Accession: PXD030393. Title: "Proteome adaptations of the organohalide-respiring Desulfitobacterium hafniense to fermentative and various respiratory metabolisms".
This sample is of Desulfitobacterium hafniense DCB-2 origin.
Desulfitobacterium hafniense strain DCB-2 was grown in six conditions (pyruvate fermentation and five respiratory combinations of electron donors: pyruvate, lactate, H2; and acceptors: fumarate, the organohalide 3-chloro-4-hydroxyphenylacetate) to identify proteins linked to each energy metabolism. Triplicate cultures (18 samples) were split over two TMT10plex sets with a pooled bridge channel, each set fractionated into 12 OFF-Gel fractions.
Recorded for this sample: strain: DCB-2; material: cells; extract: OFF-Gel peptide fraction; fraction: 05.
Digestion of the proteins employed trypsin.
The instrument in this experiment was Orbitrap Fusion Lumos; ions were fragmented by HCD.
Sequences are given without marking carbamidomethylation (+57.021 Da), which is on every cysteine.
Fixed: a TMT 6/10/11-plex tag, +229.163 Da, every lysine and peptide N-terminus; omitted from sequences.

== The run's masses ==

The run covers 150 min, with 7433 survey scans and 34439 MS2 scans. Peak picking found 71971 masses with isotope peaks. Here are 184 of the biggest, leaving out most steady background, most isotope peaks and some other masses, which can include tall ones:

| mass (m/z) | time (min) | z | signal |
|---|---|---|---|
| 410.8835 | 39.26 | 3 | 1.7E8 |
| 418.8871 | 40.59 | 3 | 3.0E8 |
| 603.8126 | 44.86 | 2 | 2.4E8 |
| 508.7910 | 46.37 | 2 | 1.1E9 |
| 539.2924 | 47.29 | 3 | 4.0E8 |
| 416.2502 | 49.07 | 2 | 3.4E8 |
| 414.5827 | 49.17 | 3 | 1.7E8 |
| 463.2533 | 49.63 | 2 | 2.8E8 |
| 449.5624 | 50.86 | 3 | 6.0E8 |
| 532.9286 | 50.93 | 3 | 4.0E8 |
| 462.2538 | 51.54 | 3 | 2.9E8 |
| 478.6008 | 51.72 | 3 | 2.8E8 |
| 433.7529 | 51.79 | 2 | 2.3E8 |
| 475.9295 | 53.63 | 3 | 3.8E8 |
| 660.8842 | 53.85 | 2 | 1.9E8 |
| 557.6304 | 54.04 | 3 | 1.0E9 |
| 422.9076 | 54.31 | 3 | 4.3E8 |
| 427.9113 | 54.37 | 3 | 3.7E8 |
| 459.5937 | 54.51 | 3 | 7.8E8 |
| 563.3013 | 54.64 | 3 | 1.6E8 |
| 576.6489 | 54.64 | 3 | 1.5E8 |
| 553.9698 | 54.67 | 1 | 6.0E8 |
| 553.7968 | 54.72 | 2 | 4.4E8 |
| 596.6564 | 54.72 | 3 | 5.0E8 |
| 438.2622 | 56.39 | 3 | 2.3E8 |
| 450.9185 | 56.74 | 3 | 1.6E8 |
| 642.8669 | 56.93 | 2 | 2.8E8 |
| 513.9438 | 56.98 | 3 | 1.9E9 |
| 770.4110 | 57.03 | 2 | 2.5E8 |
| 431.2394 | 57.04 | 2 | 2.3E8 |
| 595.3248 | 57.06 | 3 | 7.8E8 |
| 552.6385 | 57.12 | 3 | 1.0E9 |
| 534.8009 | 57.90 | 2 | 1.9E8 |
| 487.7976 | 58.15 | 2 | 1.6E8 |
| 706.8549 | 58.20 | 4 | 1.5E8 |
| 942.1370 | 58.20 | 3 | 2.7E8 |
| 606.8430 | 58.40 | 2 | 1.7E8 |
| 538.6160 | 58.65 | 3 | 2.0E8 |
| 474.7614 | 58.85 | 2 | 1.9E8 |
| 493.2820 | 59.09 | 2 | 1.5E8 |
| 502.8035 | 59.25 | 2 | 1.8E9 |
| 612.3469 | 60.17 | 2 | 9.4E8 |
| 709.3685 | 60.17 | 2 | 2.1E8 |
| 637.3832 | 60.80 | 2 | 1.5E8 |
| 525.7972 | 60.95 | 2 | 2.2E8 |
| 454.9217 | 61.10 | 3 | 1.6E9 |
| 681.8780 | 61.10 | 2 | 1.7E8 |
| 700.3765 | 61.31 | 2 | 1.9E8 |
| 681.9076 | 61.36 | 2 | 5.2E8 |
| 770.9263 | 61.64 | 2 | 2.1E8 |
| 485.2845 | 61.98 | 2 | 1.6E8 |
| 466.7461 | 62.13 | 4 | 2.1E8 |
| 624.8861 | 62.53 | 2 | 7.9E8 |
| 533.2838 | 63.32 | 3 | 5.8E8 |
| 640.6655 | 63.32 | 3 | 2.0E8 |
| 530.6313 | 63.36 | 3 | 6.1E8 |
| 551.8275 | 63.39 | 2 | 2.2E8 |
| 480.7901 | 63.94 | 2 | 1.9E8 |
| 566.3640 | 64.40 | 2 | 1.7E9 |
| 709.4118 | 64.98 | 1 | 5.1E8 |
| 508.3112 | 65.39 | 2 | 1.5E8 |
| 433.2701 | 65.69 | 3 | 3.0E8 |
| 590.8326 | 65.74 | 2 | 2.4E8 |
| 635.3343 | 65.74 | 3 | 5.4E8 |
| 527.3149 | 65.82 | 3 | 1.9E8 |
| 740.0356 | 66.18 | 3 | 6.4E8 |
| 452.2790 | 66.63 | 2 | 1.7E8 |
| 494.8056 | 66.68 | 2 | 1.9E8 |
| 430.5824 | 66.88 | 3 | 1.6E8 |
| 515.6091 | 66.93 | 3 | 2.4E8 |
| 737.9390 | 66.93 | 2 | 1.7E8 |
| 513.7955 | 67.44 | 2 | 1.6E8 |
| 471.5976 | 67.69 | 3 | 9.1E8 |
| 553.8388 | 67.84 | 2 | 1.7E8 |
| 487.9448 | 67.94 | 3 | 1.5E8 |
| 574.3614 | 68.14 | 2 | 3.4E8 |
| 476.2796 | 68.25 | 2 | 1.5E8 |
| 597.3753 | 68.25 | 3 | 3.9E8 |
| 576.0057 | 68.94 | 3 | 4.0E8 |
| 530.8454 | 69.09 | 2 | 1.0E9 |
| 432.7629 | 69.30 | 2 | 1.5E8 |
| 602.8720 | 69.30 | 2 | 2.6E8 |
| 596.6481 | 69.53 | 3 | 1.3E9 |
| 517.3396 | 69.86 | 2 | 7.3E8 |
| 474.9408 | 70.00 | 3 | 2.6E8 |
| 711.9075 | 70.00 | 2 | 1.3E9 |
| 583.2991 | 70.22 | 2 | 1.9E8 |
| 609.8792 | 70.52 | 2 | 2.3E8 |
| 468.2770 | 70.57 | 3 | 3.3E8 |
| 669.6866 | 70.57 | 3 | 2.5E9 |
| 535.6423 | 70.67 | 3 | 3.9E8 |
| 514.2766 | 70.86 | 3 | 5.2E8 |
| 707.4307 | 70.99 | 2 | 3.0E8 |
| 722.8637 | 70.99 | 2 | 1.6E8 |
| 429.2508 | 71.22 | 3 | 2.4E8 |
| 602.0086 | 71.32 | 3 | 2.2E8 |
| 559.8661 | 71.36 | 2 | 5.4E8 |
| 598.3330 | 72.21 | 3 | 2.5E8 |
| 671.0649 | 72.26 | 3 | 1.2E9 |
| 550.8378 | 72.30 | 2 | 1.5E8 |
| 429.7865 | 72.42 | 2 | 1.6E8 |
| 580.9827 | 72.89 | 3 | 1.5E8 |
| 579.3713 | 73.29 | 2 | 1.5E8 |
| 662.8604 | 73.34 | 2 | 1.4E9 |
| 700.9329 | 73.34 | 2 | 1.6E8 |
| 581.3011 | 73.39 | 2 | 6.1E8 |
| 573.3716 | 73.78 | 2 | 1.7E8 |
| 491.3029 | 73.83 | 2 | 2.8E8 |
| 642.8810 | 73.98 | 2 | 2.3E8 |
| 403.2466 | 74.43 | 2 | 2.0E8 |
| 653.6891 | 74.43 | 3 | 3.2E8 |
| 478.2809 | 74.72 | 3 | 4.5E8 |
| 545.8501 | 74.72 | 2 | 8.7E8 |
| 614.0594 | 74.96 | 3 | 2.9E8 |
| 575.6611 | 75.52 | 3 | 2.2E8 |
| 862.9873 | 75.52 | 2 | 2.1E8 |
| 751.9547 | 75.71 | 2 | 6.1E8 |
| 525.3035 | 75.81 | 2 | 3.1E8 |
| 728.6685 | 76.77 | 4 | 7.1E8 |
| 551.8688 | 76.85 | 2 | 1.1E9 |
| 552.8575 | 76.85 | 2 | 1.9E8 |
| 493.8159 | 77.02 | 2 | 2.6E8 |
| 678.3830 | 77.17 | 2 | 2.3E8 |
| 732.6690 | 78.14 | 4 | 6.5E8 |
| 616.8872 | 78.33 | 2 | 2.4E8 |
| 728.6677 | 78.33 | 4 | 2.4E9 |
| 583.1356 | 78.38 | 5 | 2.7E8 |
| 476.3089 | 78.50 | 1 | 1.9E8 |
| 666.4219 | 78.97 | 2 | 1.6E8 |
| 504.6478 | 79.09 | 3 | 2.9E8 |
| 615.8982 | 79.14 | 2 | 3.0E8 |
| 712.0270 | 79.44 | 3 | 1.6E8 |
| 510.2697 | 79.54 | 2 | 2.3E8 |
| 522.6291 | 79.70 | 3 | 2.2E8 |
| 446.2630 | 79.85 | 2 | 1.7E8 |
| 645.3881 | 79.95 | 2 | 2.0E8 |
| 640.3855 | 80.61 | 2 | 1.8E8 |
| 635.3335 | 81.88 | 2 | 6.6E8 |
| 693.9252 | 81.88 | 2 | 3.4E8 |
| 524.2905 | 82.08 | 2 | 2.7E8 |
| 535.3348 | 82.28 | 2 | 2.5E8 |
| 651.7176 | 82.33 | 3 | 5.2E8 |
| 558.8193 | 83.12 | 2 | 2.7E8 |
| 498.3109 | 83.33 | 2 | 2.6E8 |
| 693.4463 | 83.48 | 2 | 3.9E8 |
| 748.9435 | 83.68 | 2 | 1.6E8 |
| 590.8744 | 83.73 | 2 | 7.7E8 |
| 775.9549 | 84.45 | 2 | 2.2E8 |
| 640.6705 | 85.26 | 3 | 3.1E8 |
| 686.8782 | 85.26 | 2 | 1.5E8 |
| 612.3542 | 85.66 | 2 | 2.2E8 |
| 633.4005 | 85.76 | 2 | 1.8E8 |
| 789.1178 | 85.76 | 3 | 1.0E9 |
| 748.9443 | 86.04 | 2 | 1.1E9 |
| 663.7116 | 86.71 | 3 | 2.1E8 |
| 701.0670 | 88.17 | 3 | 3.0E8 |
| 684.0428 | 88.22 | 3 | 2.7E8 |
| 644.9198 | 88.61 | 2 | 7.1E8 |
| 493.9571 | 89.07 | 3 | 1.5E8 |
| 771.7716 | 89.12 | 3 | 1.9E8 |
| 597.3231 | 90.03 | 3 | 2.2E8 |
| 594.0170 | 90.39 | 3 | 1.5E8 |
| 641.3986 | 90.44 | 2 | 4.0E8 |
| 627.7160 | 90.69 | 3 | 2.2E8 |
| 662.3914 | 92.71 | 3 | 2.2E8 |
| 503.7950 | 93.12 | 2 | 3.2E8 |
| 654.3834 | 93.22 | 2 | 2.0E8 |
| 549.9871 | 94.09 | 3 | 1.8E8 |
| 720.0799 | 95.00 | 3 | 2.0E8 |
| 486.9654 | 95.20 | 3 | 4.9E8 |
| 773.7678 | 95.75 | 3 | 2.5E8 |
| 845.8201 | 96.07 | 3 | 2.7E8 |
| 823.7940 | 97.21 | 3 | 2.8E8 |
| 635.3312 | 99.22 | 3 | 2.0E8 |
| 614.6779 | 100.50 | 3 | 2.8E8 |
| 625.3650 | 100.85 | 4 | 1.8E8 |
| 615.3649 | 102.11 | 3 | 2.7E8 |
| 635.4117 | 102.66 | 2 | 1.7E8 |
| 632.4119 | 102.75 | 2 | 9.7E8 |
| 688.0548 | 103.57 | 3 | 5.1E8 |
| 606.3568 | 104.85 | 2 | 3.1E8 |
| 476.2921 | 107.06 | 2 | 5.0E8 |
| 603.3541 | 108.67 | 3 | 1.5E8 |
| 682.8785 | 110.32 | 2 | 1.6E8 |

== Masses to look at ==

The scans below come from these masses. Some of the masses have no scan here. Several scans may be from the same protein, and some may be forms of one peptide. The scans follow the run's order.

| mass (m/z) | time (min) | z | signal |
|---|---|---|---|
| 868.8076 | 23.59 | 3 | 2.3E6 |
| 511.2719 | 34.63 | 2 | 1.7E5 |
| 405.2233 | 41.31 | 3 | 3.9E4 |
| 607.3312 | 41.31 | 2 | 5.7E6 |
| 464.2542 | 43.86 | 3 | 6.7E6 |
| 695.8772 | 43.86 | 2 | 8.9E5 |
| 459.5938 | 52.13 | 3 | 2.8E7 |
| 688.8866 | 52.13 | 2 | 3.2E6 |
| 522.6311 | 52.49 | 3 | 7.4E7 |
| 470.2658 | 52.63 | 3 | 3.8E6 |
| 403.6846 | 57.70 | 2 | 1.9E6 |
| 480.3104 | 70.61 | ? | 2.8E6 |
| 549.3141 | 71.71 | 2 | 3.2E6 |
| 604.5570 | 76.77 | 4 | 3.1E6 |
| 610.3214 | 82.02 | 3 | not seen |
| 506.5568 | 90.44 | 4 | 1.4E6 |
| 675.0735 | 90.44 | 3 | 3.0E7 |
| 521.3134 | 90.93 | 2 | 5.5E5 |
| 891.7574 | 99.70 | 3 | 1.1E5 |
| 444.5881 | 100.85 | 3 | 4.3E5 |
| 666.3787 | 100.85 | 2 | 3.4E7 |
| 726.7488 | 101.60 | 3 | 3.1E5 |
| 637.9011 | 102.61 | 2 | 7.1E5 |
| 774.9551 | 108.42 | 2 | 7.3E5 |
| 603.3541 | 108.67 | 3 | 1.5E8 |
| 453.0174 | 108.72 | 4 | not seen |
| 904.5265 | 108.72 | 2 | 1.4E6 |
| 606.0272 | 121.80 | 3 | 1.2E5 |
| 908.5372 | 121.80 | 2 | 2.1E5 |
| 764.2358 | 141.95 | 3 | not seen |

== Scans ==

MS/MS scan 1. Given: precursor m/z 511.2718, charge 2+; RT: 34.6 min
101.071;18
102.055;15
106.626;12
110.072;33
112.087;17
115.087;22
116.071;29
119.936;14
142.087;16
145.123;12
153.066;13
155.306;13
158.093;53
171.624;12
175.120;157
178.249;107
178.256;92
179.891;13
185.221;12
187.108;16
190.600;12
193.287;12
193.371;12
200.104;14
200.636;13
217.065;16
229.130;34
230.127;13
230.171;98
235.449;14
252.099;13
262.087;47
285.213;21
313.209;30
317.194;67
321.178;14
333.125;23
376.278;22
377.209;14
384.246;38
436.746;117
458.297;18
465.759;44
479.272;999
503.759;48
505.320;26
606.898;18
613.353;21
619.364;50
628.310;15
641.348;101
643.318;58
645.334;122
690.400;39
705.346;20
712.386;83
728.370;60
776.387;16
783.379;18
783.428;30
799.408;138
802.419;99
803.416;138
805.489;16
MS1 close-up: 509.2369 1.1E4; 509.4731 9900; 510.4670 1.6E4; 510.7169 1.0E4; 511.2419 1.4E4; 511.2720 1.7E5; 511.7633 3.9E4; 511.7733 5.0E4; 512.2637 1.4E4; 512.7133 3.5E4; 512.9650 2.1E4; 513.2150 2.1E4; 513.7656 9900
Peak assignments:
- 101.071: immonium Q
- 102.055: immonium E
- 112.087: immonium R-NH3
- 158.093: y1-NH3
- 175.120: y1
- 229.130: y2-NH3
- 230.171: whole tag
- 317.194: y3
- 377.209: b1
- 384.246: b2-CH4SO
- 479.272: prec-CH4SO++
- 628.310: y6-NH3
- 641.348: b4-CH4SO
- 645.334: y6
- 705.346: b4
- 712.386: b5-CH4SO
- 776.387: b5
- 783.428: b6-CH4SO
Peptide call: M[Oxidation]AQEAAR, 0.90

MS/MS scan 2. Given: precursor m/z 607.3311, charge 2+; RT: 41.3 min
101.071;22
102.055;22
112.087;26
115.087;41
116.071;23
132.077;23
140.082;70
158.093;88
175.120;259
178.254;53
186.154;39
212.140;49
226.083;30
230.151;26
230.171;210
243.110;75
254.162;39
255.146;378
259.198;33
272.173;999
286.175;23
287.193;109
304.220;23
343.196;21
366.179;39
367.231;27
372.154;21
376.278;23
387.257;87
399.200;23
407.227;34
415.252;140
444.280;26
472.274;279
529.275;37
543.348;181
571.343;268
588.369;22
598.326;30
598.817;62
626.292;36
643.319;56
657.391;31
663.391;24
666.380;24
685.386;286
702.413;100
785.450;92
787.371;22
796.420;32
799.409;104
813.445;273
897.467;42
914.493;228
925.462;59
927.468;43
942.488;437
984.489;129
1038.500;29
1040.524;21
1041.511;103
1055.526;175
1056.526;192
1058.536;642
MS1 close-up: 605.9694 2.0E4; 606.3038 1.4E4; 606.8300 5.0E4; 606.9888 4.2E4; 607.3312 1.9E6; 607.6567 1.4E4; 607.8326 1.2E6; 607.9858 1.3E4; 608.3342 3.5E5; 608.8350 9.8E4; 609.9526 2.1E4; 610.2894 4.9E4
Peak assignments:
- 101.071: immonium Q
- 102.055: immonium E
- 112.087: immonium R-NH3
- 158.093: y1-NH3
- 175.120: y1
- 230.171: whole tag
- 243.110: int. NQ
- 254.162: y2-H2O
- 255.146: y2-NH3
- 259.198: a1
- 272.173: y2
- 287.193: b1
- 372.154: int. NQE
- 387.257: a2
- 399.200: int. QGVN
- 415.252: b2
- 444.280: a3
- 472.274: b3
- 529.275: y4
- 543.348: a4
- 571.343: b4
- 598.326: prec-H2O++
- 598.817: prec-NH3++
- 626.292: y5-NH3
- 643.319: y5
- 657.391: a5
- 685.386: b5
- 785.450: a6
- 796.420: b6-NH3
- 799.409: y7
- 813.445: b6
- 914.493: a7
- 925.462: b7-NH3
- 927.468: y8
- 942.488: b7
Peptide call: GQGVNQEPR, 0.99

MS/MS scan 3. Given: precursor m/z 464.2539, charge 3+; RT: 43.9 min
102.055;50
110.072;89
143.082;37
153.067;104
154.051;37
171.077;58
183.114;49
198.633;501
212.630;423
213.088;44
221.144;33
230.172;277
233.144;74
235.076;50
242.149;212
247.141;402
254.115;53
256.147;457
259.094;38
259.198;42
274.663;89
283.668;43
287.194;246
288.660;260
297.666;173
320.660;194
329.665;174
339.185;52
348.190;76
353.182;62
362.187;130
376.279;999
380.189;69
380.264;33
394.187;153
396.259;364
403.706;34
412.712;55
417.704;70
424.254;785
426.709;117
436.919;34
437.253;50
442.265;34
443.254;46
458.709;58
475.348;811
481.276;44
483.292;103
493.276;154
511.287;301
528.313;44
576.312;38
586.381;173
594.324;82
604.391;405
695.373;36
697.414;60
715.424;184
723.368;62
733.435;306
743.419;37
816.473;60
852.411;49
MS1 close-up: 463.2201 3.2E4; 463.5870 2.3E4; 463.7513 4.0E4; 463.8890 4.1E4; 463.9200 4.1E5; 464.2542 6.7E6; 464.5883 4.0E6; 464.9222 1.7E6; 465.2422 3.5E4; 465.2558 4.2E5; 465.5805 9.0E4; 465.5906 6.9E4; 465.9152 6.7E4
Peak assignments:
- 102.055: immonium E
- 110.072: immonium H
- 212.630: b2++
- 230.172: whole tag
- 235.076: int. SM[Oxidation]
- 247.141: b3-H2O++
- 256.147: b3++
- 259.094: int. EE
- 259.198: a1
- 287.194: b1
- 320.660: b4-H2O++
- 329.665: b4++
- 376.279: y1
- 394.187: b5++
- 396.259: a2
- 424.254: b2
- 458.709: b6++
- 475.348: y2
- 483.292: a3
- 493.276: b3-H2O
- 511.287: b3
- 586.381: y3-H2O
- 594.324: b4-CH4SO
- 604.391: y3
- 715.424: y4-H2O
- 723.368: b5-CH4SO
- 733.435: y4
- 816.473: y5-CH4SO
- 852.411: b6-CH4SO
Peptide call: GHSM[Oxidation]EEVK, 0.99

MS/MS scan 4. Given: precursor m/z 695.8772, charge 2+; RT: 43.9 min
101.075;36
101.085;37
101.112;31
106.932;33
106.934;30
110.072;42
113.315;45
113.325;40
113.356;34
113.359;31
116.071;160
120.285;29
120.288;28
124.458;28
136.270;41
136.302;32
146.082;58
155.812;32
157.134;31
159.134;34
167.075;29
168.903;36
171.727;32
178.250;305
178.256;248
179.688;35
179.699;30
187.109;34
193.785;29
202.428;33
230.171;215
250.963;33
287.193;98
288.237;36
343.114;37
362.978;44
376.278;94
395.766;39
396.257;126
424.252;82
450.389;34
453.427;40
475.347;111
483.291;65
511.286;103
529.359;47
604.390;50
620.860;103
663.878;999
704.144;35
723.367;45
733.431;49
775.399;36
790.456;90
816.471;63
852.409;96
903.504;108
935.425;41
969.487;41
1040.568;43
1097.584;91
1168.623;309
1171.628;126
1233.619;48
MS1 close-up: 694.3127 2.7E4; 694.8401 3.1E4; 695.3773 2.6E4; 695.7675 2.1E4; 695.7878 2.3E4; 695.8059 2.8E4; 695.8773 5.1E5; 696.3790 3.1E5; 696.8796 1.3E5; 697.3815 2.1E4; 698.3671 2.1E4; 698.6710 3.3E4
The same neutral mass as scan 3, in a different charge state and at about the same time. Shared peaks include that scan's b1, b2, b3, y1, y2, y3 and y4.
Peak assignments:
- 110.072: immonium H
- 230.171: whole tag
- 287.193: b1
- 376.278: y1
- 396.257: a2
- 424.252: b2
- 475.347: y2
- 483.291: a3
- 511.286: b3
- 604.390: y3
- 663.878: prec-CH4SO++
- 723.367: b5-CH4SO
- 733.431: y4
- 816.471: y5-CH4SO
- 852.409: b6-CH4SO
- 903.504: y6-CH4SO
- 1040.568: y7-CH4SO
Peptide call: GHSM[Oxidation]EEVK, 0.99

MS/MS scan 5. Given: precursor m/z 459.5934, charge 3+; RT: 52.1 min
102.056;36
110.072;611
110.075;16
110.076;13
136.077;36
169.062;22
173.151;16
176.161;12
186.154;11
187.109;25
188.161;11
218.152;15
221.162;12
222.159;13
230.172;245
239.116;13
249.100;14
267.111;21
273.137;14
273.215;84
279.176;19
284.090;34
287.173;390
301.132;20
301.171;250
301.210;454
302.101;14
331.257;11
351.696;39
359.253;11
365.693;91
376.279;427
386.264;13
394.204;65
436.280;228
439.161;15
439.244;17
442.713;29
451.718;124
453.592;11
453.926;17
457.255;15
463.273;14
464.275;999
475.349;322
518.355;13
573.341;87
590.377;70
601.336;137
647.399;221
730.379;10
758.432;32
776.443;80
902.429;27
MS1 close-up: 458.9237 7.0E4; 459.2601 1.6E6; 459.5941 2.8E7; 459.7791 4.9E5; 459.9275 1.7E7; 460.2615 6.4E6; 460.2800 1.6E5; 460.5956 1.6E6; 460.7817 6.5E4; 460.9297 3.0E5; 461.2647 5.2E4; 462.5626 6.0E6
Peak assignments:
- 102.056: immonium E
- 110.072: immonium H
- 136.077: immonium Y
- 230.172: whole tag
- 239.116: int. HE-CO
- 249.100: int. HE-H2O
- 267.111: int. HE
- 273.137: int. YH-CO
- 273.215: a1
- 284.090: int. EGD-H2O
- 301.132: int. YH
- 301.171: b3++
- 301.210: b1
- 302.101: int. EGD
- 359.253: y1-NH3
- 365.693: b4++
- 376.279: y1
- 394.204: b5++
- 436.280: a2
- 439.161: int. HEGD
- 442.713: b6-H2O++
- 451.718: b6++
- 453.592: prec-H2O+++
- 453.926: prec-H2O+++ isotope
- 457.255: y6++
- 464.275: b2
- 475.349: y2
- 573.341: a3
- 590.377: y3
- 601.336: b3
- 647.399: y4
- 730.379: b4
- 758.432: y5-H2O
- 776.443: y5
- 902.429: b6
Peptide call: AYHEGDVK, 0.99

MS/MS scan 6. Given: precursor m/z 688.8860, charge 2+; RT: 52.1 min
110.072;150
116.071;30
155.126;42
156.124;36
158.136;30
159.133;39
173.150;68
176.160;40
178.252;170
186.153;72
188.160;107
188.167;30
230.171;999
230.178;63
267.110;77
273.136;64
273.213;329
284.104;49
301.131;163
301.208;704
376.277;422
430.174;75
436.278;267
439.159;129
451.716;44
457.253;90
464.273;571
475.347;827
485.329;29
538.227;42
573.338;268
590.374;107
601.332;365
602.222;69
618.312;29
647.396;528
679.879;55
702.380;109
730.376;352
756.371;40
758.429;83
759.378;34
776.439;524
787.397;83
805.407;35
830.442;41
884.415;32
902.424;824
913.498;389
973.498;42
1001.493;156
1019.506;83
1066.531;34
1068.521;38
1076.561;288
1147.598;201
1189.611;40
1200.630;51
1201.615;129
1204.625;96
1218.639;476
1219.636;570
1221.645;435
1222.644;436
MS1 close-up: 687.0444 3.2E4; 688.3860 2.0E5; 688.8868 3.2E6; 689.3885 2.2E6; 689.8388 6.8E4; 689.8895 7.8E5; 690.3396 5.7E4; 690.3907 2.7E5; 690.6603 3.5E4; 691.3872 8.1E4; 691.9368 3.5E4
The same neutral mass as scan 5, in a different charge state and at about the same time. Shared peaks include scan 5's b6, b6++, y1, y2, y3, y4, y5 and y6++.
Peak assignments:
- 110.072: immonium H
- 230.171: whole tag
- 267.110: int. HE
- 273.136: int. YH-CO
- 273.213: a1
- 301.131: int. YH
- 301.208: b1
- 376.277: y1
- 430.174: int. YHE
- 436.278: a2
- 439.159: int. HEGD
- 451.716: b6++
- 457.253: y6++
- 464.273: b2
- 475.347: y2
- 573.338: a3
- 590.374: y3
- 601.332: b3
- 647.396: y4
- 679.879: prec-H2O++
- 702.380: a4
- 730.376: b4
- 758.429: y5-H2O
- 776.439: y5
- 787.397: b5
- 884.415: b6-H2O
- 902.424: b6
- 913.498: y6
- 973.498: a7
- 1001.493: b7
- 1076.561: y7
Peptide call: AYHEGDVK, 0.99

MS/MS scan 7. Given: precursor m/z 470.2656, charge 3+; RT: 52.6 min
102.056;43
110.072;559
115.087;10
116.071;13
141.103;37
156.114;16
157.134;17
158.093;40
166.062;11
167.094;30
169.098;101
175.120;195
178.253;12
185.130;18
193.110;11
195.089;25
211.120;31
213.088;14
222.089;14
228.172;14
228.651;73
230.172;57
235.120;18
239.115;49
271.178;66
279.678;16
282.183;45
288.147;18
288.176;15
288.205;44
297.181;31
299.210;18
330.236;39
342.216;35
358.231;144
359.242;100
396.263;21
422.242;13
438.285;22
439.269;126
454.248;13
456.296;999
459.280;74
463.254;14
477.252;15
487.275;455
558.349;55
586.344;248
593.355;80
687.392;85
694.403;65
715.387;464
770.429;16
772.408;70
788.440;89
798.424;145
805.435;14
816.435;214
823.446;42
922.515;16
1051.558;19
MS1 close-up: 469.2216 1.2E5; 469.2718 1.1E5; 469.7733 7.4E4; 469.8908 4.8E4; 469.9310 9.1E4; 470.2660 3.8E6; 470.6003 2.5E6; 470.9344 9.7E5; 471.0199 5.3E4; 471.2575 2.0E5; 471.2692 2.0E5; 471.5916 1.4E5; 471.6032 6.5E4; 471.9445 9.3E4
Peak assignments:
- 102.056: immonium E
- 110.072: immonium H
- 141.103: int. PA-CO
- 157.134: int. AL-CO
- 158.093: y1-NH3
- 169.098: int. PA
- 175.120: y1
- 185.130: int. AL
- 211.120: int. TH-CO
- 228.651: y4++
- 230.172: whole tag
- 235.120: int. HP
- 239.115: int. TH
- 271.178: y2-NH3
- 282.183: int. PAL
- 288.205: y2
- 297.181: y5++
- 330.236: a1
- 342.216: y3-NH3
- 358.231: b1
- 359.242: y3
- 438.285: y4-H2O
- 439.269: y4-NH3
- 456.296: y4
- 459.280: a2
- 477.252: b6++
- 487.275: b2
- 558.349: a3
- 586.344: b3
- 593.355: y5
- 687.392: a4
- 694.403: y6
- 715.387: b4
- 788.440: a5
- 798.424: b5-H2O
- 805.435: y7-H2O
- 816.435: b5
- 823.446: y7
- 922.515: y8
- 1051.558: y9
Peptide call: QEVETHPALR, 0.99

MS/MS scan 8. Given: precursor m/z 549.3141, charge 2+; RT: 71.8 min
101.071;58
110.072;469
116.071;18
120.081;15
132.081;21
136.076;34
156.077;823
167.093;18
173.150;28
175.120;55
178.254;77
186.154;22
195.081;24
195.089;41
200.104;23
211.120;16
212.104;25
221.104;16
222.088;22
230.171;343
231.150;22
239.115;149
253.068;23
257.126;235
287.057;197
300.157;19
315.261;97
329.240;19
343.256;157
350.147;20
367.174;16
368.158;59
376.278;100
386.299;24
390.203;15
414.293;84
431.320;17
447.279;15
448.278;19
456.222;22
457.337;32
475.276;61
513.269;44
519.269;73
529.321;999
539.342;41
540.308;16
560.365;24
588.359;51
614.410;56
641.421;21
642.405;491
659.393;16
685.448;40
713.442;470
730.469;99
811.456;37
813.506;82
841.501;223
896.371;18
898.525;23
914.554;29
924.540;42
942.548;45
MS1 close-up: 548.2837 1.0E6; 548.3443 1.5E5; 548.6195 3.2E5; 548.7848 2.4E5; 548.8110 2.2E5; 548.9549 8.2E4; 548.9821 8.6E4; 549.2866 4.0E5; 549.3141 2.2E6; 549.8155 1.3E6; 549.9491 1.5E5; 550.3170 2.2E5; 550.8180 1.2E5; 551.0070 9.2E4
Peak assignments:
- 101.071: immonium Q
- 110.072: immonium H
- 156.077: y1
- 200.104: int. AQ
- 230.171: whole tag
- 239.115: y2-H2O
- 257.126: y2
- 300.157: int. ADI
- 315.261: a1
- 343.256: b1
- 367.174: y3-H2O
- 368.158: y3-NH3
- 386.299: a2
- 414.293: b2
- 456.222: y4
- 529.321: b3
- 540.308: prec-H2O++
- 614.410: a4
- 642.405: b4
- 685.448: a5
- 713.442: b5
- 813.506: a6
- 841.501: b6
- 914.554: a7
- 924.540: b7-H2O
- 942.548: b7
Peptide call: IADIAQTH, 0.99

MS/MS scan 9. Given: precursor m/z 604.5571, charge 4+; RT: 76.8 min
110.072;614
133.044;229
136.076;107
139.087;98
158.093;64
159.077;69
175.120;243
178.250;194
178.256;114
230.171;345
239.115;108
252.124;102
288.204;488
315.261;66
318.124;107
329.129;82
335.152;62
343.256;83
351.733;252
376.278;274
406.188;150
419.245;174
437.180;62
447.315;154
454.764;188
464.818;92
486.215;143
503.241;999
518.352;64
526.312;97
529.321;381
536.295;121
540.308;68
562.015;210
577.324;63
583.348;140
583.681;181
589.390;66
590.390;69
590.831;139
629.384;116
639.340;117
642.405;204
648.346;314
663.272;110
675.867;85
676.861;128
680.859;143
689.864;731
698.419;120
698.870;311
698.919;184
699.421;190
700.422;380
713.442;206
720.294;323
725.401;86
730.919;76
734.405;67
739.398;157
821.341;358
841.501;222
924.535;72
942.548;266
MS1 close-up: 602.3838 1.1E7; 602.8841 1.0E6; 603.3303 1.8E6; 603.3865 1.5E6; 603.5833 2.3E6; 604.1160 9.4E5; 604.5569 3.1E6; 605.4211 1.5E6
Relative to scan 8, this peptide measures about 1317.59 Da heavier. Shared peaks include that scan's b1, b3, b4, b5, b6 and b7.
Peak assignments:
- 110.072: immonium H
- 133.044: immonium C(cam)
- 158.093: y1-NH3
- 159.077: int. TG
- 175.120: y1
- 230.171: whole tag
- 239.115: int. TH
- 252.124: y4++
- 315.261: a1
- 318.124: y2-NH3
- 329.129: int. CPA
- 335.152: y2
- 343.256: b1
- 406.188: y3
- 486.215: y4-NH3
- 503.241: y4
- 529.321: b3
- 540.308: b8++
- 590.831: b9++
- 639.340: b10-H2O++
- 642.405: b4
- 648.346: b10++
- 663.272: y5
- 689.864: b11-H2O++
- 698.870: b11++
- 713.442: b5
- 720.294: y6
- 739.398: b12-H2O++
- 821.341: y7
- 841.501: b6
- 924.535: b7-H2O
- 942.548: b7
Peptide call: IADIAQTHTDTVVTGCPACR, 0.99

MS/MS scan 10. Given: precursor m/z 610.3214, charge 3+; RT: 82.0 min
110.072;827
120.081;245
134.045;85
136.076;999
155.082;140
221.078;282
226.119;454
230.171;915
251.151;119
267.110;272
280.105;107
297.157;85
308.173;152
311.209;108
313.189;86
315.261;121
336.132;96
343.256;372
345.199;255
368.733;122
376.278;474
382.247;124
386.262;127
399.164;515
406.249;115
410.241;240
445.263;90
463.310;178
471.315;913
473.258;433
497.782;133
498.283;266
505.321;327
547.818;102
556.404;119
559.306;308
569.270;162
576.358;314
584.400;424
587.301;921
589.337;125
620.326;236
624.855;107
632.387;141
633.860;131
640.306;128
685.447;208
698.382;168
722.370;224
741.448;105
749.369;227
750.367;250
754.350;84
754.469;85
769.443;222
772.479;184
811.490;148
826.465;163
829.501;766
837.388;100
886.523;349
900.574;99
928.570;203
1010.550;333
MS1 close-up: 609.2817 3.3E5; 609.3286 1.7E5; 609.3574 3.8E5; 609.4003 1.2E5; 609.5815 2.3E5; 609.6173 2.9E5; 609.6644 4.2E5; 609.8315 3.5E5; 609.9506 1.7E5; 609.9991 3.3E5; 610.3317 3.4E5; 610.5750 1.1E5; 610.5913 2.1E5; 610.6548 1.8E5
Peak assignments:
- 110.072: immonium H
- 230.171: whole tag
- 308.173: int. GLH
- 315.261: a1
- 343.256: b1
- 399.164: y3
- 471.315: b2
- 556.404: a3
- 569.270: y5
- 584.400: b3
- 640.306: y6
- 685.447: b4
- 754.350: y7
- 754.469: b5-H2O
- 772.479: b5
- 811.490: b6-H2O
- 829.501: b6
- 837.388: y8-CH4SO
- 900.574: a7
- 928.570: b7
Peptide call: LQLTSGVM[Oxidation]NAGLHEN, 0.99

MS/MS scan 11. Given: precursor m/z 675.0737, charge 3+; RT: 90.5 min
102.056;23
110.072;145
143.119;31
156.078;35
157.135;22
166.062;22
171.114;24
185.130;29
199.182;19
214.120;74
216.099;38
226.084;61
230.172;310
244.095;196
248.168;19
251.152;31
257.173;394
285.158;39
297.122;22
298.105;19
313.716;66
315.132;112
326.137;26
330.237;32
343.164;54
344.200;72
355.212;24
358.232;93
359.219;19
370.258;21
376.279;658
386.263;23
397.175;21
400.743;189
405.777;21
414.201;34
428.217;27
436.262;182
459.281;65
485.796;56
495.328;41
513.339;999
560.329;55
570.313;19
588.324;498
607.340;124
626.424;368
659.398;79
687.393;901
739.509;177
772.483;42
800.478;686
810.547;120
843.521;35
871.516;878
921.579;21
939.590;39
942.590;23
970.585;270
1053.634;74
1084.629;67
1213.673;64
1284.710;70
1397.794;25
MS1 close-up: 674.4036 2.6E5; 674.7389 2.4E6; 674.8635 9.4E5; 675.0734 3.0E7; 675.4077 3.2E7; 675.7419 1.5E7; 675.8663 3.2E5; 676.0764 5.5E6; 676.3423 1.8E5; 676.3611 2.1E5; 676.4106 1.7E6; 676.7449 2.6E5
Peak assignments:
- 102.056: immonium E
- 110.072: immonium H
- 143.119: int. AV-CO
- 157.135: int. LA-CO
- 171.114: int. AV
- 185.130: int. LA
- 214.120: int. VN
- 216.099: int. NE-CO
- 226.084: int. NE-H2O
- 230.172: whole tag
- 244.095: int. NE
- 251.152: int. IH
- 257.173: y2++
- 285.158: int. AVN
- 297.122: int. NEA-H2O
- 313.716: y3++
- 315.132: int. NEA
- 330.237: a1
- 343.164: int. VNE
- 358.232: b1
- 370.258: y4++
- 376.279: y1
- 405.777: y5++
- 414.201: int. AVNE
- 428.217: int. NEAL
- 459.281: b2
- 495.328: y2-H2O
- 513.339: y2
- 560.329: a3
- 570.313: b3-H2O
- 588.324: b3
- 626.424: y3
- 659.398: a4
- 687.393: b4
- 739.509: y4
- 772.483: a5
- 800.478: b5
- 810.547: y5
- 843.521: a6
- 871.516: b6
- 921.579: y6-H2O
- 939.590: y6
- 942.590: a7
- 970.585: b7
- 1053.634: y7
- 1084.629: b8
- 1213.673: b9
- 1284.710: b10
- 1397.794: b11
Peptide call: QTEVLAVNEALIHK, 0.99

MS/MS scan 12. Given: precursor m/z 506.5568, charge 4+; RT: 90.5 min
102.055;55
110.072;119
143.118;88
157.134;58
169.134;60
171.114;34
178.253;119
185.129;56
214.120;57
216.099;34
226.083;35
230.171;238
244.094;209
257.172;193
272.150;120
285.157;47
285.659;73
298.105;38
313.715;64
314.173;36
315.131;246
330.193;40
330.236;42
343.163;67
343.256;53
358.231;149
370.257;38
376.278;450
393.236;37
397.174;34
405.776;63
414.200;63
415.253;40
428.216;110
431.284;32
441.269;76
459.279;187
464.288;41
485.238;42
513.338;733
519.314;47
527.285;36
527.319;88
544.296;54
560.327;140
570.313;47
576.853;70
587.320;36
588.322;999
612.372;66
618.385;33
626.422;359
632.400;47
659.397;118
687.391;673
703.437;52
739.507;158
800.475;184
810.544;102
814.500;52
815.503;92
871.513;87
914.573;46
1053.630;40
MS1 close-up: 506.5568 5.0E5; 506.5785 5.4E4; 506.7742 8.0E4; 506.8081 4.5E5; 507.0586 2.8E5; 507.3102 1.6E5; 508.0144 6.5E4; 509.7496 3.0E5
Same neutral mass as scan 11, in a different charge state and at about the same time. The peaks in common include scan 11's y2++, y3, y3++, y4, y4++, y5, y5++ and y7.
Peak assignments:
- 102.055: immonium E
- 110.072: immonium H
- 143.118: int. AV-CO
- 157.134: int. LA-CO
- 171.114: int. AV
- 185.129: int. LA
- 214.120: int. VN
- 216.099: int. NE-CO
- 226.083: int. NE-H2O
- 230.171: whole tag
- 244.094: int. NE
- 257.172: y2++
- 285.157: int. AVN
- 313.715: y3++
- 314.173: int. EAL
- 315.131: int. NEA
- 330.236: a1
- 343.163: int. VNE
- 358.231: b1
- 370.257: y4++
- 376.278: y1
- 405.776: y5++
- 414.200: int. AVNE
- 428.216: int. NEAL
- 431.284: a2
- 441.269: b2-H2O
- 459.279: b2
- 513.338: y2
- 527.319: y7++
- 560.327: a3
- 570.313: b3-H2O
- 576.853: y8++
- 588.322: b3
- 612.372: y9++
- 626.422: y3
- 659.397: a4
- 687.391: b4
- 739.507: y4
- 800.475: b5
- 810.544: y5
- 871.513: b6
- 1053.630: y7
Peptide call: QTEVLAVNEALIHK, 0.99

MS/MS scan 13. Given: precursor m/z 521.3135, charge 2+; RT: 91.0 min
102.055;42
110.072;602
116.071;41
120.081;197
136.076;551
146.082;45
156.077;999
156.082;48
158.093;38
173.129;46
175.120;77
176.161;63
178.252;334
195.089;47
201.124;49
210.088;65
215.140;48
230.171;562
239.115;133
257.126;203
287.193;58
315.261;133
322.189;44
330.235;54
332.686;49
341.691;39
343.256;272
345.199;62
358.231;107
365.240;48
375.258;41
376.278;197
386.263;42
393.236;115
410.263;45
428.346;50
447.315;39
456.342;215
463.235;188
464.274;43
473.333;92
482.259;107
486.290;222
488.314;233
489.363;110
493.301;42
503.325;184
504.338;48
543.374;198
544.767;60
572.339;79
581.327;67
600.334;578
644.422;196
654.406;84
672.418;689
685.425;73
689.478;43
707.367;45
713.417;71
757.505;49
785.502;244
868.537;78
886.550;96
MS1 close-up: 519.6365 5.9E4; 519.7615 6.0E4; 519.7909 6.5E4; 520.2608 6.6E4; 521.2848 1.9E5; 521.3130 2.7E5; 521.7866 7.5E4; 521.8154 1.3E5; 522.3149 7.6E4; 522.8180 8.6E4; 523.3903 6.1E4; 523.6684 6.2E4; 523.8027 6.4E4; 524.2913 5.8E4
Peak assignments:
- 102.055: immonium E
- 110.072: immonium H
- 156.077: y1
- 173.129: int. LS-CO
- 201.124: int. LS
- 215.140: int. LT
- 230.171: whole tag
- 239.115: y2-H2O
- 257.126: y2
- 315.261: a1
- 343.256: b1
- 428.346: a2
- 456.342: b2
- 543.374: b3
- 644.422: a4
- 654.406: b4-H2O
- 672.418: b4
- 757.505: a5
- 785.502: b5
- 868.537: b6-H2O
- 886.550: b6
Peptide call: LLSELTH, 0.99

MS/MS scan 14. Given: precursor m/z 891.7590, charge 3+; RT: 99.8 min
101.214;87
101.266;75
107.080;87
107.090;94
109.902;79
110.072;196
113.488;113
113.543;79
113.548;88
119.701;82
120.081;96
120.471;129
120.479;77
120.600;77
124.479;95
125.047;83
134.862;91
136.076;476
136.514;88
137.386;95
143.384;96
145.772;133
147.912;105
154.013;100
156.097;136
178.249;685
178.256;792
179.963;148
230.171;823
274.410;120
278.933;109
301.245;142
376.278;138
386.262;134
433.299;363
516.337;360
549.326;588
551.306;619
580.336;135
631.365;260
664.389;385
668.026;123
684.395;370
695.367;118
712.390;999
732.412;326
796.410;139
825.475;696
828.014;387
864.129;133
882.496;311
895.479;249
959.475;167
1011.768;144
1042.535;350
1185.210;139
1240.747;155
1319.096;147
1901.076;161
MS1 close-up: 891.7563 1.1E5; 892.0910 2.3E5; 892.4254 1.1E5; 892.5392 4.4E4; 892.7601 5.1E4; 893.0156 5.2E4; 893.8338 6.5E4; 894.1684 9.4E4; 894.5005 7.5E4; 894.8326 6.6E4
Peak assignments:
- 120.081: immonium F
- 136.076: immonium Y
- 230.171: whole tag
- 301.245: a1
- 376.278: y1
- 386.262: b2
- 433.299: y2
- 516.337: y3-CH4SO
- 549.326: b3
- 580.336: y3
- 631.365: y4-CH4SO
- 684.395: a4
- 695.367: y4
- 712.390: b4
- 732.412: y5-CH4SO
- 796.410: y5
- 825.475: b5
- 882.496: b6
- 895.479: y6-CH4SO
- 959.475: y6
- 1042.535: b7
Peptide call: VGYYIGCM[Oxidation]TNYFYTDM[Oxidation]GK, 0.99

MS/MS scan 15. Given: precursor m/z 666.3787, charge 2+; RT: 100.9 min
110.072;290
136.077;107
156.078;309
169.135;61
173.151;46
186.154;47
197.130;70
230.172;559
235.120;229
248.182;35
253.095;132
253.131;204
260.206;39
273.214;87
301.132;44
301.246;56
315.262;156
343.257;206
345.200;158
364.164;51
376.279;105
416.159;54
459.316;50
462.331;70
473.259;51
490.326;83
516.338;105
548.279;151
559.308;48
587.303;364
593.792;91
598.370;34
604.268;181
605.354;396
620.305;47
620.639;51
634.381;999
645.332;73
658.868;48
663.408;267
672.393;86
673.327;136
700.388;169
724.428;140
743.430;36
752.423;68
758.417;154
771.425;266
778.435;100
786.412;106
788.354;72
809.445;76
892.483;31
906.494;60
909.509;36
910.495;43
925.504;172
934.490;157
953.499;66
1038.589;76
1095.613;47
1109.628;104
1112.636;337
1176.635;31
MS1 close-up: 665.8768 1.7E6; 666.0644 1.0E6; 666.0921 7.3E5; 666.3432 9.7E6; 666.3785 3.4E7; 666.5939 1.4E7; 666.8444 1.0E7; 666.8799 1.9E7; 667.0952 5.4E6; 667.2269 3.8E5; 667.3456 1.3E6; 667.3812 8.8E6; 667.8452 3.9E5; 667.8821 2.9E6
Peak assignments:
- 230.172: whole tag
- 315.262: a1
- 343.257: b1
- 376.279: y1
- 459.316: y2-CH4SO
- 462.331: a2
- 490.326: b2
- 516.338: y3-CH4SO
- 605.354: b3
- 634.381: prec-CH4SO++
- 663.408: y4-CH4SO
- 724.428: a4
- 752.423: b4
- 778.435: y5-CH4SO
- 809.445: b5
- 892.483: b6-CH4SO
- 925.504: y6-CH4SO
Peptide call: LFDFGM[Oxidation]K, 0.90

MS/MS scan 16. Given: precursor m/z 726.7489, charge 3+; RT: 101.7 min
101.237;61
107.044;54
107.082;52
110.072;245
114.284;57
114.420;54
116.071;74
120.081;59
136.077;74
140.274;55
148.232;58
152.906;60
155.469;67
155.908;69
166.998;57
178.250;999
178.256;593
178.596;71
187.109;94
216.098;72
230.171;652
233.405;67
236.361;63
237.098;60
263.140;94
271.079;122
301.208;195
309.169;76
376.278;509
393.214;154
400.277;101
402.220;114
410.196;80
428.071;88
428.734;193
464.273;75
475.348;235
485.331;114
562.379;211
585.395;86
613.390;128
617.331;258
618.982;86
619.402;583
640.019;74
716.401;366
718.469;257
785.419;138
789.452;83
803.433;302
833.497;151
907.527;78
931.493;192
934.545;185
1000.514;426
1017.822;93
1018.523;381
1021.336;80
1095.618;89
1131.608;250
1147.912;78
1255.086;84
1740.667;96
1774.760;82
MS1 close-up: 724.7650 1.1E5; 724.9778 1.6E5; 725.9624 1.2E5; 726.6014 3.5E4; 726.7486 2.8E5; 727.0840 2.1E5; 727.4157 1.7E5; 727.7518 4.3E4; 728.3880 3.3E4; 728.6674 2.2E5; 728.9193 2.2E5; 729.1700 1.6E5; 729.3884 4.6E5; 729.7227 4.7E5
Peak assignments:
- 187.109: int. VS
- 216.098: int. SAG
- 230.171: whole tag
- 301.208: b1
- 376.278: y1
- 400.277: b2
- 475.348: y2
- 562.379: y3
- 617.331: b4
- 619.402: y4
- 716.401: b5
- 718.469: y5
- 785.419: b6-H2O
- 803.433: b6
- 833.497: y6
- 931.493: b8
- 934.545: y7
- 1000.514: b9-H2O
- 1018.523: b9
- 1131.608: b10
Peptide call: AVGCVSAGSLITDVGSVK, 0.99

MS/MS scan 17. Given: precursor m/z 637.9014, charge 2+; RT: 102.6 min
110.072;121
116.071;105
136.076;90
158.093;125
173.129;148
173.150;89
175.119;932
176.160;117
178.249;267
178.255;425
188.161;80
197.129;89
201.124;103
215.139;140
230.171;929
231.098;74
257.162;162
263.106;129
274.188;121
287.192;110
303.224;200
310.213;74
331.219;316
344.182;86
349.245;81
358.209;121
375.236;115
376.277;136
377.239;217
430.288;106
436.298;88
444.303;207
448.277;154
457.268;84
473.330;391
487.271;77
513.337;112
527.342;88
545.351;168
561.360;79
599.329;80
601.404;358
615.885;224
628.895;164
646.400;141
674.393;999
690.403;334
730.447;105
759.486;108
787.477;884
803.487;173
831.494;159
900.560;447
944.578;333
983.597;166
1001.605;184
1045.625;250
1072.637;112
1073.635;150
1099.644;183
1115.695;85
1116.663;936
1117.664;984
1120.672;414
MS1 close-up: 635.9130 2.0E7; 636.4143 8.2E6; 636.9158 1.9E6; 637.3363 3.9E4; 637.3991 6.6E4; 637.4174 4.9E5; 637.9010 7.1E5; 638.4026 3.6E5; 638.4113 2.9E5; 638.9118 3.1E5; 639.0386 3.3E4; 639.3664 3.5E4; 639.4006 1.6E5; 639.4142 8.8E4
Peak assignments:
- 158.093: y1-NH3
- 173.129: int. TV-CO
- 175.119: y1
- 197.129: int. LT-H2O
- 201.124: int. TV
- 215.139: int. LT
- 230.171: whole tag
- 231.098: int. TE
- 257.162: y2-NH3
- 274.188: y2
- 303.224: a1
- 331.219: b1
- 344.182: int. LTE
- 358.209: y3-NH3
- 375.236: y3
- 444.303: b2
- 457.268: int. LTEL
- 527.342: b3-H2O
- 545.351: b3
- 601.404: y5
- 628.895: prec-H2O++
- 646.400: a4
- 674.393: b4
- 730.447: y6
- 759.486: a5
- 787.477: b5
- 831.494: y7
- 900.560: b6
- 944.578: y8
- 983.597: b7-H2O
- 1001.605: b7
Peptide call: TLTELLTVR, 0.99

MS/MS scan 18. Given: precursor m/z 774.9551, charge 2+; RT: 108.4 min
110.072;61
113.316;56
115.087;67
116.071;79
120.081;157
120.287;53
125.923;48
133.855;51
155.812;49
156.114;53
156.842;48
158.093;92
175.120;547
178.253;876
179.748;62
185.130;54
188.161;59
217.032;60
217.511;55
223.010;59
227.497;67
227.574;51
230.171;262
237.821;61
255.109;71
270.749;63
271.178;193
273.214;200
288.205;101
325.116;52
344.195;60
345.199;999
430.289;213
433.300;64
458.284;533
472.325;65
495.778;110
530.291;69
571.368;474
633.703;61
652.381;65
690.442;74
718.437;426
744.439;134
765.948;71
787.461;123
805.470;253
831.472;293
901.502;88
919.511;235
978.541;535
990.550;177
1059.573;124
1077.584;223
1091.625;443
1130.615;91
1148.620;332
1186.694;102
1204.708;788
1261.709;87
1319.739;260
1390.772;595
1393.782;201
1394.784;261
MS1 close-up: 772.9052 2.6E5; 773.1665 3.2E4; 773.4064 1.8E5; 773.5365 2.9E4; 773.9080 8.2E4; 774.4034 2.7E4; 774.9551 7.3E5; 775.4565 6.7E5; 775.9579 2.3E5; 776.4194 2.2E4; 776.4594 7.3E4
Peak assignments:
- 120.081: immonium F
- 158.093: y1-NH3
- 175.120: y1
- 185.130: int. AI
- 230.171: whole tag
- 271.178: y2-NH3
- 288.205: y2
- 345.199: b1
- 430.289: a2
- 458.284: b2
- 472.325: y4
- 571.368: b3
- 690.442: a4
- 718.437: b4
- 744.439: y7
- 765.948: prec-H2O++
- 787.461: b5-H2O
- 805.470: b5
- 831.472: y8
- 901.502: b6-H2O
- 919.511: b6
- 978.541: y9
- 990.550: b7
- 1059.573: b8-H2O
- 1077.584: b8
- 1091.625: y10
- 1130.615: b9-H2O
- 1148.620: b9
- 1186.694: y11-H2O
- 1204.708: y11
- 1261.709: b10
Peptide call: DILFSNASAILR, 0.99

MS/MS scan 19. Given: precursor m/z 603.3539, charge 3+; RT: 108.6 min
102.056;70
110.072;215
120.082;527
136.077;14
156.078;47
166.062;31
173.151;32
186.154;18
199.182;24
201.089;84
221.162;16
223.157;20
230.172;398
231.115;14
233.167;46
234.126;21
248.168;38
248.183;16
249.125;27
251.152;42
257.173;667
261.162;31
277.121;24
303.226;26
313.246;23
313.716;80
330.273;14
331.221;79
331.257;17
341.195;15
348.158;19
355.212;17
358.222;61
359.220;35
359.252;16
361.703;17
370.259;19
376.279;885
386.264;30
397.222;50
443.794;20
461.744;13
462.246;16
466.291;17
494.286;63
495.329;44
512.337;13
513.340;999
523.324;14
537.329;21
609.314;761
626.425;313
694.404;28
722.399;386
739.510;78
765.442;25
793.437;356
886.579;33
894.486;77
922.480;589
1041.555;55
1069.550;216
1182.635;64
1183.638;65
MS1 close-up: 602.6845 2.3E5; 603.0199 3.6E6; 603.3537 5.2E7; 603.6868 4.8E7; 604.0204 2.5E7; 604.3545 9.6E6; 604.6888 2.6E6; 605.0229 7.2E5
Peak assignments:
- 102.056: immonium E
- 110.072: immonium H
- 120.082: immonium F
- 136.077: immonium Y
- 201.089: int. AE
- 223.157: int. IH-CO
- 230.172: whole tag
- 233.167: int. FL-CO
- 249.125: int. EF-CO
- 251.152: int. IH
- 257.173: y2++
- 261.162: int. FL
- 277.121: int. EF
- 303.226: a1
- 313.716: y3++
- 331.221: b1
- 348.158: int. AEF
- 359.252: y1-NH3
- 370.259: y4++
- 376.279: y1
- 443.794: y5++
- 466.291: a2
- 494.286: b2
- 495.329: y2-H2O
- 513.340: y2
- 609.314: b3
- 626.425: y3
- 694.404: a4
- 722.399: b4
- 739.510: y4
- 765.442: a5
- 793.437: b5
- 886.579: y5
- 894.486: a6
- 922.480: b6
- 1041.555: a7
- 1069.550: b7
- 1182.635: b8
- 1183.638: b8 isotope
Peptide call: TYDIAEFLIHK, 0.99

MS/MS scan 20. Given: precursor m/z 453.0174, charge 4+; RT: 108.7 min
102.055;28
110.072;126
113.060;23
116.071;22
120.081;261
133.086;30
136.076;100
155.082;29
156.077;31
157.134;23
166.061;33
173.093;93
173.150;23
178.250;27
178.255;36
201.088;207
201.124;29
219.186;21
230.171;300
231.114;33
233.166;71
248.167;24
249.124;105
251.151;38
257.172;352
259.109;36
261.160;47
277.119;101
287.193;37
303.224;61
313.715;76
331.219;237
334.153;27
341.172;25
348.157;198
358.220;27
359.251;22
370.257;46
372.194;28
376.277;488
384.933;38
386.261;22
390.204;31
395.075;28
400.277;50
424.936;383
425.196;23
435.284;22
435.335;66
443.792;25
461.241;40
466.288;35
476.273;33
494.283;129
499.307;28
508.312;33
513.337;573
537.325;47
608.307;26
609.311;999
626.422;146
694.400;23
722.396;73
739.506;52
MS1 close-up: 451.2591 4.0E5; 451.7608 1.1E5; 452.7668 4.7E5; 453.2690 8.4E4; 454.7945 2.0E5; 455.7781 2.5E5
Peak assignments:
- 102.055: immonium E
- 110.072: immonium H
- 120.081: immonium F
- 136.076: immonium Y
- 173.093: int. AE-CO
- 201.088: int. AE
- 230.171: whole tag
- 233.166: int. FL-CO
- 249.124: int. EF-CO
- 251.151: int. IH
- 257.172: y2++
- 259.109: int. EF-H2O
- 261.160: int. FL
- 277.119: int. EF
- 303.224: a1
- 313.715: y3++
- 331.219: b1
- 348.157: int. AEF
- 359.251: y1-NH3
- 370.257: y4++
- 372.194: int. EFL-H2O
- 376.277: y1
- 390.204: int. EFL
- 443.792: y5++
- 461.241: int. IAEF
- 466.288: a2
- 476.273: b2-H2O
- 494.283: b2
- 499.307: y6-H2O++
- 508.312: y6++
- 513.337: y2
- 609.311: b3
- 626.422: y3
- 694.400: a4
- 722.396: b4
- 739.506: y4
Peptide call: TYDIAEFLIHK with an M+1 precursor, 0.99

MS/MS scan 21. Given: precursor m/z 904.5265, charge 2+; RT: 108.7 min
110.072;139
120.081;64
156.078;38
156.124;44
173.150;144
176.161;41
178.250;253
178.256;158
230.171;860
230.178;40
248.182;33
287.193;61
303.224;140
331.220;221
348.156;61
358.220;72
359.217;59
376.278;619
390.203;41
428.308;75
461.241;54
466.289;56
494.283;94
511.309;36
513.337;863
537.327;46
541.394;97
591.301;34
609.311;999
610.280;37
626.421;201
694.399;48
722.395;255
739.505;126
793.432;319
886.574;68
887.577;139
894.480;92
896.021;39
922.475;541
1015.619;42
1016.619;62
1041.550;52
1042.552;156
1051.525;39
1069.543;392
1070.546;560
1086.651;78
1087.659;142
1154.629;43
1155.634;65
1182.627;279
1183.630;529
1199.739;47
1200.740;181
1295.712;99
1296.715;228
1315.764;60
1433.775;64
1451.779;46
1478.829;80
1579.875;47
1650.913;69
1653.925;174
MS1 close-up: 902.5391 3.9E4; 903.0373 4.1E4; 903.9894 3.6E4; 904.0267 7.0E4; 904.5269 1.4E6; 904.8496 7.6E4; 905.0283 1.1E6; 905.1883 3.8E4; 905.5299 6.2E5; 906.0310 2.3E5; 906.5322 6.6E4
Same neutral mass as scan 19, at another charge and at about the same time. Recurring here: scan 19's b6, b7, b8, y1, y2, y3, y4 and y5.
Peak assignments:
- 110.072: immonium H
- 120.081: immonium F
- 230.171: whole tag
- 303.224: a1
- 331.220: b1
- 348.156: int. AEF
- 376.278: y1
- 390.203: int. EFL
- 461.241: int. IAEF
- 466.289: a2
- 494.283: b2
- 513.337: y2
- 591.301: b3-H2O
- 609.311: b3
- 626.421: y3
- 694.399: a4
- 722.395: b4
- 739.505: y4
- 793.432: b5
- 886.574: y5
- 894.480: a6
- 922.475: b6
- 1015.619: y6
- 1041.550: a7
- 1051.525: b7-H2O
- 1069.543: b7
- 1086.651: y7
- 1154.629: a8
- 1182.627: b8
- 1199.739: y8
- 1295.712: b9
Peptide call: TYDIAEFLIHK, 0.99

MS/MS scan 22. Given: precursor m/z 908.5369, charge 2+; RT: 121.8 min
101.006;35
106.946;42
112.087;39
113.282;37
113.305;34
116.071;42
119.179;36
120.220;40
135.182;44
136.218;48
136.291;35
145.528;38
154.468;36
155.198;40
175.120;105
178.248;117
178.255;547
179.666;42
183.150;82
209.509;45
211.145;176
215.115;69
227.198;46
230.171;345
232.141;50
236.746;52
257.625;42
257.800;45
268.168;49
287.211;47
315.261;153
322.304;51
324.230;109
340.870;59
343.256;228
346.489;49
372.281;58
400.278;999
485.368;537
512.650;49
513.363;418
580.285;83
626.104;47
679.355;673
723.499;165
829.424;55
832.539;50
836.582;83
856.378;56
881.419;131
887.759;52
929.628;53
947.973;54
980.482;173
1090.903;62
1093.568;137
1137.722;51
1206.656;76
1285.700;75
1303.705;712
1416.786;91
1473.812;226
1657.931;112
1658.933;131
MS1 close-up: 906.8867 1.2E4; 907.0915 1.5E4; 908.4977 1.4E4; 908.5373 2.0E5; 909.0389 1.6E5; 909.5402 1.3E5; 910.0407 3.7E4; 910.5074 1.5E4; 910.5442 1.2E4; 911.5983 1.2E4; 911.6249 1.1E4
Peak assignments:
- 112.087: immonium R-NH3
- 175.120: y1
- 183.150: int. IP-CO
- 211.145: int. IP
- 215.115: y2-NH3
- 230.171: whole tag
- 232.141: y2
- 268.168: int. GIP
- 315.261: a1
- 324.230: int. IPL
- 343.256: b1
- 372.281: a2
- 400.278: b2
- 485.368: a3
- 513.363: b3
- 580.285: y6
- 679.355: y7
- 723.499: b5
- 836.582: b6
- 881.419: y9
- 980.482: y10
- 1093.568: y11
- 1137.722: b9
- 1206.656: y12
- 1285.700: y13-H2O
- 1303.705: y13
- 1416.786: y14
- 1473.812: y15
Peptide call: LGIPLLVSDVGGSFGR, 0.99

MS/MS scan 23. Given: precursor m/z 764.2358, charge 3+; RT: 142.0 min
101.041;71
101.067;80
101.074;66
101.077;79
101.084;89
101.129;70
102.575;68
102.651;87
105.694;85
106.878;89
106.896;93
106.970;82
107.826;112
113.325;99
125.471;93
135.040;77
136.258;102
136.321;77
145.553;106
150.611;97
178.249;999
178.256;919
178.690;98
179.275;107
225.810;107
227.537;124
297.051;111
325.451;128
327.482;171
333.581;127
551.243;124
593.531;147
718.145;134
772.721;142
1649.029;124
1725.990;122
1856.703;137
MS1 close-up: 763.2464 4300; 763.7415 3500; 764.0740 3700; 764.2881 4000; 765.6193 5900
Peak assignments: none
Peptide call: unknown

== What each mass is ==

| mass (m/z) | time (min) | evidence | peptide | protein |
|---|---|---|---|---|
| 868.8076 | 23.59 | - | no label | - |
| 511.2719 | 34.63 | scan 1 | M[Oxidation]AQEAAR | Methyl-accepting chemotaxis sensory transducer (B8FVN3) |
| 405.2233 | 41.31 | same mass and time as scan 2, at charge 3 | GQGVNQEPR | Glycolate oxidase iron-sulfur subunit (B8FWM0) |
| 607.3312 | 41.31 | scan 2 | GQGVNQEPR | Glycolate oxidase iron-sulfur subunit (B8FWM0) |
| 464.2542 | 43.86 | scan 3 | GHSM[Oxidation]EEVK | hrcA |
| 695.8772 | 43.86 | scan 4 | GHSM[Oxidation]EEVK | hrcA |
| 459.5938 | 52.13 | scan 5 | AYHEGDVK | Methyl-accepting chemotaxis sensory transducer (B8FVN3) |
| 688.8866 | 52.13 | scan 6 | AYHEGDVK | Methyl-accepting chemotaxis sensory transducer (B8FVN3) |
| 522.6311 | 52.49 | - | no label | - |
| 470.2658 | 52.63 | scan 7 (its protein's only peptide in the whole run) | QEVETHPALR | AMP-dependent synthetase/ligase domain-containing protein (B8G0A2) (rests on one peptide) |
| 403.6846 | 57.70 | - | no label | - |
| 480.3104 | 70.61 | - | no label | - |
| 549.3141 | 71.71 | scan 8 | IADIAQTH | Glycolate oxidase iron-sulfur subunit (B8FWM0) |
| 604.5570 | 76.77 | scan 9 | IADIAQTHTDTVVTGCPACR | Glycolate oxidase iron-sulfur subunit (B8FWM0) |
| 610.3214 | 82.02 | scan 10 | LQLTSGVM[Oxidation]NAGLHEN | Glycolate oxidase iron-sulfur subunit (B8FWM0) |
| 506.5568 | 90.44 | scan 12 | QTEVLAVNEALIHK | Methyl-accepting chemotaxis sensory transducer (B8FVN3) |
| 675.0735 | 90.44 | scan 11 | QTEVLAVNEALIHK | Methyl-accepting chemotaxis sensory transducer (B8FVN3) |
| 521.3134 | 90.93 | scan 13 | LLSELTH | hrcA |
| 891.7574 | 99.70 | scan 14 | VGYYIGCM[Oxidation]TNYFYTDM[Oxidation]GK | Glycolate oxidase iron-sulfur subunit (B8FWM0) |
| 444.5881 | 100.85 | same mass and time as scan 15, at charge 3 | LFDFGM[Oxidation]K | Glycolate oxidase iron-sulfur subunit (B8FWM0) |
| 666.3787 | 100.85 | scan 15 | LFDFGM[Oxidation]K | Glycolate oxidase iron-sulfur subunit (B8FWM0) |
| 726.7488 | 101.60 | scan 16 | AVGCVSAGSLITDVGSVK | Prephenate dehydrogenase (B8FPH9) |
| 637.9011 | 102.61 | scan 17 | TLTELLTVR | hrcA |
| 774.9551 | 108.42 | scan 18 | DILFSNASAILR | Prephenate dehydrogenase (B8FPH9) |
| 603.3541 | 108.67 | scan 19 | TYDIAEFLIHK | Glycolate oxidase iron-sulfur subunit (B8FWM0) |
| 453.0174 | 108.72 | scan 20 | TYDIAEFLIHK with an M+1 precursor | Glycolate oxidase iron-sulfur subunit (B8FWM0) |
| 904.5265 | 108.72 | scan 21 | TYDIAEFLIHK | Glycolate oxidase iron-sulfur subunit (B8FWM0) |
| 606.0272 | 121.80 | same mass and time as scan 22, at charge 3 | LGIPLLVSDVGGSFGR | cheD |
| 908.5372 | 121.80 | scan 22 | LGIPLLVSDVGGSFGR | cheD |
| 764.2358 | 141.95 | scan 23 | no label | - |

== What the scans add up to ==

- Scans 1, 5, 6, 11 and 12: 3 peptides of Methyl-accepting chemotaxis sensory transducer (Dhaf_4430, B8FVN3). These scans cover residues 117-130 and 594-608 of its 641 residues.
- Scans 2, 8, 9, 10, 14, 15, 19, 20 and 21: 7 peptides of Glycolate oxidase iron-sulfur subunit (Dhaf_4517, B8FWM0). These scans cover residues 117-123, 182-199, 289-299, 325-333 and 376-410 of its 434 residues.
- Scans 3, 4, 13 and 17: 3 peptides of Heat-inducible transcription repressor HrcA (hrcA, B8FUN6). These scans cover residues 114-120, 188-195 and 334-342 of its 345 residues.
- Scans 16 and 18: 2 peptides of Prephenate dehydrogenase (Dhaf_3393, B8FPH9). These scans cover residues 95-112 and 244-255 of its 303 residues.